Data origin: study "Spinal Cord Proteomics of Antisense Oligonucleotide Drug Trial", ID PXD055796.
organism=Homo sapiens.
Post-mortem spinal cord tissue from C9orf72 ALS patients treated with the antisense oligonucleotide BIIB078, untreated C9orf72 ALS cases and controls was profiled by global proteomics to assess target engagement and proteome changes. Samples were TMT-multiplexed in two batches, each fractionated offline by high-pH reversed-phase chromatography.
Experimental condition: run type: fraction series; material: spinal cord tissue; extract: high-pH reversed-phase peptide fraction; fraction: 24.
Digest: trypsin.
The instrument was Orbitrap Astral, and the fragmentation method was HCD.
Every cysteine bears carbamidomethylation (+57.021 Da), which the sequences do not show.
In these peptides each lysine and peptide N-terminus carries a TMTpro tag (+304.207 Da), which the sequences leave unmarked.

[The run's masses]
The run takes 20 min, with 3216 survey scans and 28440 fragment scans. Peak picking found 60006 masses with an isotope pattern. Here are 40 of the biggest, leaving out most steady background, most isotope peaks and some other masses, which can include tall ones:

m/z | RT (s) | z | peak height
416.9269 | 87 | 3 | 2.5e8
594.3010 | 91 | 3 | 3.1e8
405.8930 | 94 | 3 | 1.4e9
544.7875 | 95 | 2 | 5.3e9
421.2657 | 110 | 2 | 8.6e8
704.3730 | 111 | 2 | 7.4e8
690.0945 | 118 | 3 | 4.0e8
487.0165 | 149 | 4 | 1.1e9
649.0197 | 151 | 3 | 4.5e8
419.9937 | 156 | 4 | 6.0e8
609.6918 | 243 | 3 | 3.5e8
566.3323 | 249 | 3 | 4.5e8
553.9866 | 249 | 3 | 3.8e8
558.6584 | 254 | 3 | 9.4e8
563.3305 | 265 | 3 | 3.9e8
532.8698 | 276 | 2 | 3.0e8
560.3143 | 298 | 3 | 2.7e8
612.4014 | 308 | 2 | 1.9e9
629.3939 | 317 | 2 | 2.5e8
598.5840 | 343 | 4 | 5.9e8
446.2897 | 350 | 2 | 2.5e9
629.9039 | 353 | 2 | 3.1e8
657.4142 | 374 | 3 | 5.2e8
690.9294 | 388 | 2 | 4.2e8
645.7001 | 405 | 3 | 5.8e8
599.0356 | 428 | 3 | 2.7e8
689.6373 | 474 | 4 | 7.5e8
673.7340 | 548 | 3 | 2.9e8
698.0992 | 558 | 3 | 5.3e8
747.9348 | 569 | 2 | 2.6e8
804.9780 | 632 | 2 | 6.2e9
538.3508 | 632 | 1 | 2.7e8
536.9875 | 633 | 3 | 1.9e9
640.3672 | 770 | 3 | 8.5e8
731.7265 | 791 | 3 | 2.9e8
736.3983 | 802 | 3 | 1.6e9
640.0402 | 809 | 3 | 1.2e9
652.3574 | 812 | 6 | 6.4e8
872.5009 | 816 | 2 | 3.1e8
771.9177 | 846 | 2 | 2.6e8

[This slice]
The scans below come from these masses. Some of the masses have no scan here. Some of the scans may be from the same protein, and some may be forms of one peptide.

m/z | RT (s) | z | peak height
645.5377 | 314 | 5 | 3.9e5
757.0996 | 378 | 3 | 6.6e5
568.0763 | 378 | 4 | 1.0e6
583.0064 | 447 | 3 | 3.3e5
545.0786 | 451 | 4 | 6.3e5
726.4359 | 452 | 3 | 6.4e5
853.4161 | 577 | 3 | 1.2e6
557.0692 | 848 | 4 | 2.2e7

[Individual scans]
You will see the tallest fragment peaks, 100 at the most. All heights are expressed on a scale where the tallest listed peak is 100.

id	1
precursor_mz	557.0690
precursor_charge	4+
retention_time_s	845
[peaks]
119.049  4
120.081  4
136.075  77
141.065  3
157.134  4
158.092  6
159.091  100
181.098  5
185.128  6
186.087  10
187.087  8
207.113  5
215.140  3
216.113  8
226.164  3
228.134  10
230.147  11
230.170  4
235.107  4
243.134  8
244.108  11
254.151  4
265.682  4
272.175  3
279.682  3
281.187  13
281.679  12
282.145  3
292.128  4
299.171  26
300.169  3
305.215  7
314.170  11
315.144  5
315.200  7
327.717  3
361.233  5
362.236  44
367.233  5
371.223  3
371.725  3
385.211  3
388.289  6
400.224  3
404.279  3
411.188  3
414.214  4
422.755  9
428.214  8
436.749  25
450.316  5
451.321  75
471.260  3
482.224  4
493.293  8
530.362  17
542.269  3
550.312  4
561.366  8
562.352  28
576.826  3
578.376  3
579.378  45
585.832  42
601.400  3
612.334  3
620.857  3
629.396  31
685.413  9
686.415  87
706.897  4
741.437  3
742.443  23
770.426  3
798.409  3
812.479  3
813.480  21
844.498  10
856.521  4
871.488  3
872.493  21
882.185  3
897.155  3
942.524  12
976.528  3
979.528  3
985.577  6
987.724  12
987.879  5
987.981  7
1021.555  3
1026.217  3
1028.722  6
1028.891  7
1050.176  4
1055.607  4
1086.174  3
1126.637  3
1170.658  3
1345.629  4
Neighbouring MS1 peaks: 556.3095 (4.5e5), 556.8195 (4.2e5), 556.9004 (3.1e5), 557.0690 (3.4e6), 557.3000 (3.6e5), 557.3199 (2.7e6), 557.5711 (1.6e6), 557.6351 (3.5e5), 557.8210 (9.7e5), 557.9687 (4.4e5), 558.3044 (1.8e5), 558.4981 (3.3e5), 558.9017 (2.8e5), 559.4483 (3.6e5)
Annotation: 136.075 = imm. Y, 157.134 = internal-AL-CO, 158.092 = internal-NA-CO, 159.091 = imm. W, 185.128 = internal-AL, 186.087 = internal-NA, 207.113 = internal-AY-CO, 215.140 = internal-LE-CO, 216.113 = internal-GW-CO, 226.164 = y(1)^2+, 228.134 = internal-IN, 235.107 = internal-AY, 243.134 = internal-LE, 244.108 = internal-GW, 272.175 = internal-WI-CO, 281.679 = y(2)-NH3^2+, 292.128 = internal-YQ, 299.171 = internal-INA, 300.169 = internal-WI, 305.215 = intact tag, 314.170 = internal-ALE, 315.144 = internal-AGW, 362.236 = b(1), 371.725 = y(3)^2+, 385.211 = internal-ALEA, 414.214 = internal-WIN, 428.214 = internal-NALE, 451.321 = y(1), 530.362 = a(3), 561.366 = y(2)-H2O, 562.352 = y(2)-NH3, 579.378 = y(2), 601.400 = a(4), 612.334 = y(8)-NH3^2+, 629.396 = b(4), 686.415 = b(5), 742.443 = y(3), 770.426 = y(10)^2+, 813.480 = y(4), 844.498 = a(6), 872.493 = b(6), 942.524 = y(5), 985.577 = b(7), 1055.607 = y(6), 1126.637 = y(7), 1170.658 = b(9)
Best hit: GPVAGWINALEAYQK
How sure: 99%

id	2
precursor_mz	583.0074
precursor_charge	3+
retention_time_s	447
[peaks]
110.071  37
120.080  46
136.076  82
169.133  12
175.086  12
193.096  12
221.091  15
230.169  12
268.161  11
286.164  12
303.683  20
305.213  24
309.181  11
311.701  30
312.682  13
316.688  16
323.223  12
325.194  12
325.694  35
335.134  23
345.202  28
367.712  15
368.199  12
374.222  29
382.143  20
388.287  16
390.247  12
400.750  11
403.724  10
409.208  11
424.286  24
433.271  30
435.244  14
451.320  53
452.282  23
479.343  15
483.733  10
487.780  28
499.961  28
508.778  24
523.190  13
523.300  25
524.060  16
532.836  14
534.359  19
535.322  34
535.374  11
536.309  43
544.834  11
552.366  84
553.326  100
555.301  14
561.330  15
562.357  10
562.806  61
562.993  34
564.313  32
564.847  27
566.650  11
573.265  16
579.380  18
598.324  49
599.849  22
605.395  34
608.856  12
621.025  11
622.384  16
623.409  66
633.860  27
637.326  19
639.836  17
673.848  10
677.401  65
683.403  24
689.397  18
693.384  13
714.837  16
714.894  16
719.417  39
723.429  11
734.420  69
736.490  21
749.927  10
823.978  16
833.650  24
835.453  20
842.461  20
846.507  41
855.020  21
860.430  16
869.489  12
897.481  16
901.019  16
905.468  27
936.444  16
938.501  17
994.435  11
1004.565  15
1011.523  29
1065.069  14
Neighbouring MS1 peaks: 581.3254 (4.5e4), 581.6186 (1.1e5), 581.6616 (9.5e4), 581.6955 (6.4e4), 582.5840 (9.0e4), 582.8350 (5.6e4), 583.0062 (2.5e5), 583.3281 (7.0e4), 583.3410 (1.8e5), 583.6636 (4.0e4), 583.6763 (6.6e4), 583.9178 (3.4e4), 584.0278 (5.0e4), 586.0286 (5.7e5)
Annotation: 136.076 = imm. Y, 305.213 = intact tag, 335.134 = internal-GYN, 433.271 = b(1), 451.320 = y(1), 534.359 = y(2)-H2O, 552.366 = y(2), 564.313 = b(2), 605.395 = y(3)-H2O, 623.409 = y(3), 677.401 = b(3), 734.420 = b(4), 736.490 = y(4), 869.489 = a(5), 897.481 = b(5), 1011.523 = b(6)
Best hit: QMIGYNLATK
How sure: 99%

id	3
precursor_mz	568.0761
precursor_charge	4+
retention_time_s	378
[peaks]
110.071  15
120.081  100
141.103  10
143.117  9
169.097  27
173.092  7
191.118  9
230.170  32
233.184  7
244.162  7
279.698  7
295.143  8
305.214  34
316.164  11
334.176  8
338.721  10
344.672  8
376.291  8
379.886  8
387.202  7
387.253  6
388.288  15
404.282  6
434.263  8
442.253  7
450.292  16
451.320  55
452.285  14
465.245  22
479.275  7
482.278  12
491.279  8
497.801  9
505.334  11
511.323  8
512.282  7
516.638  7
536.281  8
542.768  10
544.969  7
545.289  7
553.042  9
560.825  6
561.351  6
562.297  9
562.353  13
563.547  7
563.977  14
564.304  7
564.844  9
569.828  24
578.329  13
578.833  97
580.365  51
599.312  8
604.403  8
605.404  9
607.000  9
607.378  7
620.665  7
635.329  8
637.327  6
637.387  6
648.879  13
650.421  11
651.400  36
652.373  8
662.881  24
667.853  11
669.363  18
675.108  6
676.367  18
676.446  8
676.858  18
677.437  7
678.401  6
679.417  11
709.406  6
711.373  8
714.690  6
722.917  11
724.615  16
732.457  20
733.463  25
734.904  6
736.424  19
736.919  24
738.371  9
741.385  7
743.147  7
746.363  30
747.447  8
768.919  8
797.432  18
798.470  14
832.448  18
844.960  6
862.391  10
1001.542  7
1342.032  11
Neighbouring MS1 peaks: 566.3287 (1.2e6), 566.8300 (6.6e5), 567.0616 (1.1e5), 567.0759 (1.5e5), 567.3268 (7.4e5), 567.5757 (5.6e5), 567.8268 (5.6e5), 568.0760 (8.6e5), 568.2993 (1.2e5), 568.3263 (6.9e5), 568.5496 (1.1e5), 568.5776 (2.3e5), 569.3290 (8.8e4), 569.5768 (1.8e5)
Annotation: 120.081 = imm. F, 305.214 = intact tag, 316.164 = internal-PAF, 451.320 = y(1), 465.245 = b(1), 536.281 = b(2), 562.353 = y(2)-H2O, 569.828 = b(5)-H2O^2+, 578.833 = b(5)^2+, 580.365 = y(2), 637.327 = b(3), 651.400 = y(3), 662.881 = b(7)^2+, 736.424 = b(8)^2+, 736.919 = b(8)^2+ iso1, 798.470 = y(4)
Best hit: CATSKPAFFAEK
How sure: 99%

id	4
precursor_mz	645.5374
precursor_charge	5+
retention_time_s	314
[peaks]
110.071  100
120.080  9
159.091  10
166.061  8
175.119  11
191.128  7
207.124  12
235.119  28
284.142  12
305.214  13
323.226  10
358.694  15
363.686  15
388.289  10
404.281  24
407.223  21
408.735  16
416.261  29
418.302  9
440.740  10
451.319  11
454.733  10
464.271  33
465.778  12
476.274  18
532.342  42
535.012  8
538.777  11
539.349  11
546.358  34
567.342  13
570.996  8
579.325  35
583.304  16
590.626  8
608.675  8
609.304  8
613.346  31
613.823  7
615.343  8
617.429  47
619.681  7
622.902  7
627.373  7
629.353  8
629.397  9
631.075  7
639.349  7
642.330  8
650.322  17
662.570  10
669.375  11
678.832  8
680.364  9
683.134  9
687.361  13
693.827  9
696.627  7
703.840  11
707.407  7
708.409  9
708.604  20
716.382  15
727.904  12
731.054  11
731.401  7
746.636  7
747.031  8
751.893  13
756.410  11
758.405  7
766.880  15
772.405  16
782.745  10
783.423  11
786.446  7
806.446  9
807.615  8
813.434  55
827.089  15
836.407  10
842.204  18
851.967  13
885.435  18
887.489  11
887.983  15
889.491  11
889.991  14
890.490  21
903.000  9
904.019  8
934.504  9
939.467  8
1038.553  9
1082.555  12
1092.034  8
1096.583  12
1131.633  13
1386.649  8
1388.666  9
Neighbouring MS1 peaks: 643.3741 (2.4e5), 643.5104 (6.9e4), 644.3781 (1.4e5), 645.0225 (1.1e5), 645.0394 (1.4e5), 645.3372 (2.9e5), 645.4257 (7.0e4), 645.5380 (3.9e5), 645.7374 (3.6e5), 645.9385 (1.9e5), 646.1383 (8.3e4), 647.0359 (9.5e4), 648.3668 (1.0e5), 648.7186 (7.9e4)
Annotation: 110.071 = imm. H, 120.080 = imm. F, 159.091 = imm. W, 175.119 = y(1), 305.214 = intact tag, 358.694 = y(6)^2+, 404.281 = b(1), 407.223 = y(7)^2+, 416.261 = y(4), 454.733 = b(5)^2+, 539.349 = a(2), 567.342 = b(2), 579.325 = y(5), 650.322 = y(11)^2+, 680.364 = b(13)^3+, 693.827 = y(12)^2+, 707.407 = b(4)-CH4SO, 708.409 = b(4)-CH4SO iso1, 716.382 = y(6), 727.904 = b(8)^2+, 772.405 = y(18)^3+, 813.434 = y(7), 836.407 = y(14)^2+, 1386.649 = y(12)
Best hit: VYM(ox)GHGGKPWVSDFSHPHYLAGR via the M+1 peak
How sure: 99%

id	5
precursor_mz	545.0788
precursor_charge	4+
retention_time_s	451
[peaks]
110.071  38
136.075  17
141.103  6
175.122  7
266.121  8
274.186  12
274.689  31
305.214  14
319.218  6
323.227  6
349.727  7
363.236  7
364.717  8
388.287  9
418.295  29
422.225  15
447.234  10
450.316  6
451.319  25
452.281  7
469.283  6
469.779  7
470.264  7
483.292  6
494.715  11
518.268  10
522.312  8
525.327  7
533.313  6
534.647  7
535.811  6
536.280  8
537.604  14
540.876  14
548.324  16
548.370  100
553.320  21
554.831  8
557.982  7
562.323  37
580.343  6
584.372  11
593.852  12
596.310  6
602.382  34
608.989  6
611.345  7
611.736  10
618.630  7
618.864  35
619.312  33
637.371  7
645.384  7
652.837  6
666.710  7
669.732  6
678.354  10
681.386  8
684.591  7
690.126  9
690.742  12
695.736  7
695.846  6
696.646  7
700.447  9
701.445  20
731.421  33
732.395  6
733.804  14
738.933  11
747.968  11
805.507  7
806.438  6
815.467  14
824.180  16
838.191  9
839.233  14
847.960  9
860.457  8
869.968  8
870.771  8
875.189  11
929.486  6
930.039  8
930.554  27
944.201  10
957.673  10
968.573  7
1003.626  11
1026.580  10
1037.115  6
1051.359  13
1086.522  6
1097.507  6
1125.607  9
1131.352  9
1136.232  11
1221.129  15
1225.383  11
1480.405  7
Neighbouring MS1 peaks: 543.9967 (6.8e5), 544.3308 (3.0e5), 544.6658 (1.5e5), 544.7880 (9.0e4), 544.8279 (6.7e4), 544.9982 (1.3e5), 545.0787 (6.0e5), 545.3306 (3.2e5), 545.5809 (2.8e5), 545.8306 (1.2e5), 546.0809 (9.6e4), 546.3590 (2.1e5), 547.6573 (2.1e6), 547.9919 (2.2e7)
Annotation: 110.071 = imm. H, 274.689 = y(2)^2+, 305.214 = intact tag, 418.295 = b(1), 451.319 = y(1), 536.280 = internal-PSTHL, 548.370 = y(2), 553.320 = b(8)-H2O^2+, 562.323 = b(8)^2+, 584.372 = b(3)-H2O, 602.382 = b(3), 618.864 = b(9)^2+, 681.386 = y(11)-H2O^2+, 701.445 = b(4), 731.421 = b(12)^2+, 738.933 = y(12)^2+, 815.467 = b(14)^2+, 968.573 = b(7)-H2O
Best hit: LPSVPSTHLPAGPAPK
How sure: 99%

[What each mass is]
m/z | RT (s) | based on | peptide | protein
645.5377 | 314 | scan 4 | VYM(ox)GHGGKPWVSDFSHPHYLAGR via the M+1 peak | CNDP2
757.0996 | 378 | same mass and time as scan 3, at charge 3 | CATSKPAFFAEK | ANXA1
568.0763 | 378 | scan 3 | CATSKPAFFAEK | ANXA1
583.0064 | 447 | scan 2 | QMIGYNLATK | SUCLG2
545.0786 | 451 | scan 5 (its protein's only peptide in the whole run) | LPSVPSTHLPAGPAPK | CHMP4A (rests on one peptide)
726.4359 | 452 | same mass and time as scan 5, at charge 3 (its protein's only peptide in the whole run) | LPSVPSTHLPAGPAPK | CHMP4A (rests on one peptide)
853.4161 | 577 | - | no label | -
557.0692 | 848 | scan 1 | GPVAGWINALEAYQK | CNDP2

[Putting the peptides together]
- Scans 1 and 4: 2 peptides of Cytosolic non-specific dipeptidase (CNDP2, Q96KP4). These scans cover residues 135-149 and 376-398 of its 475 residues.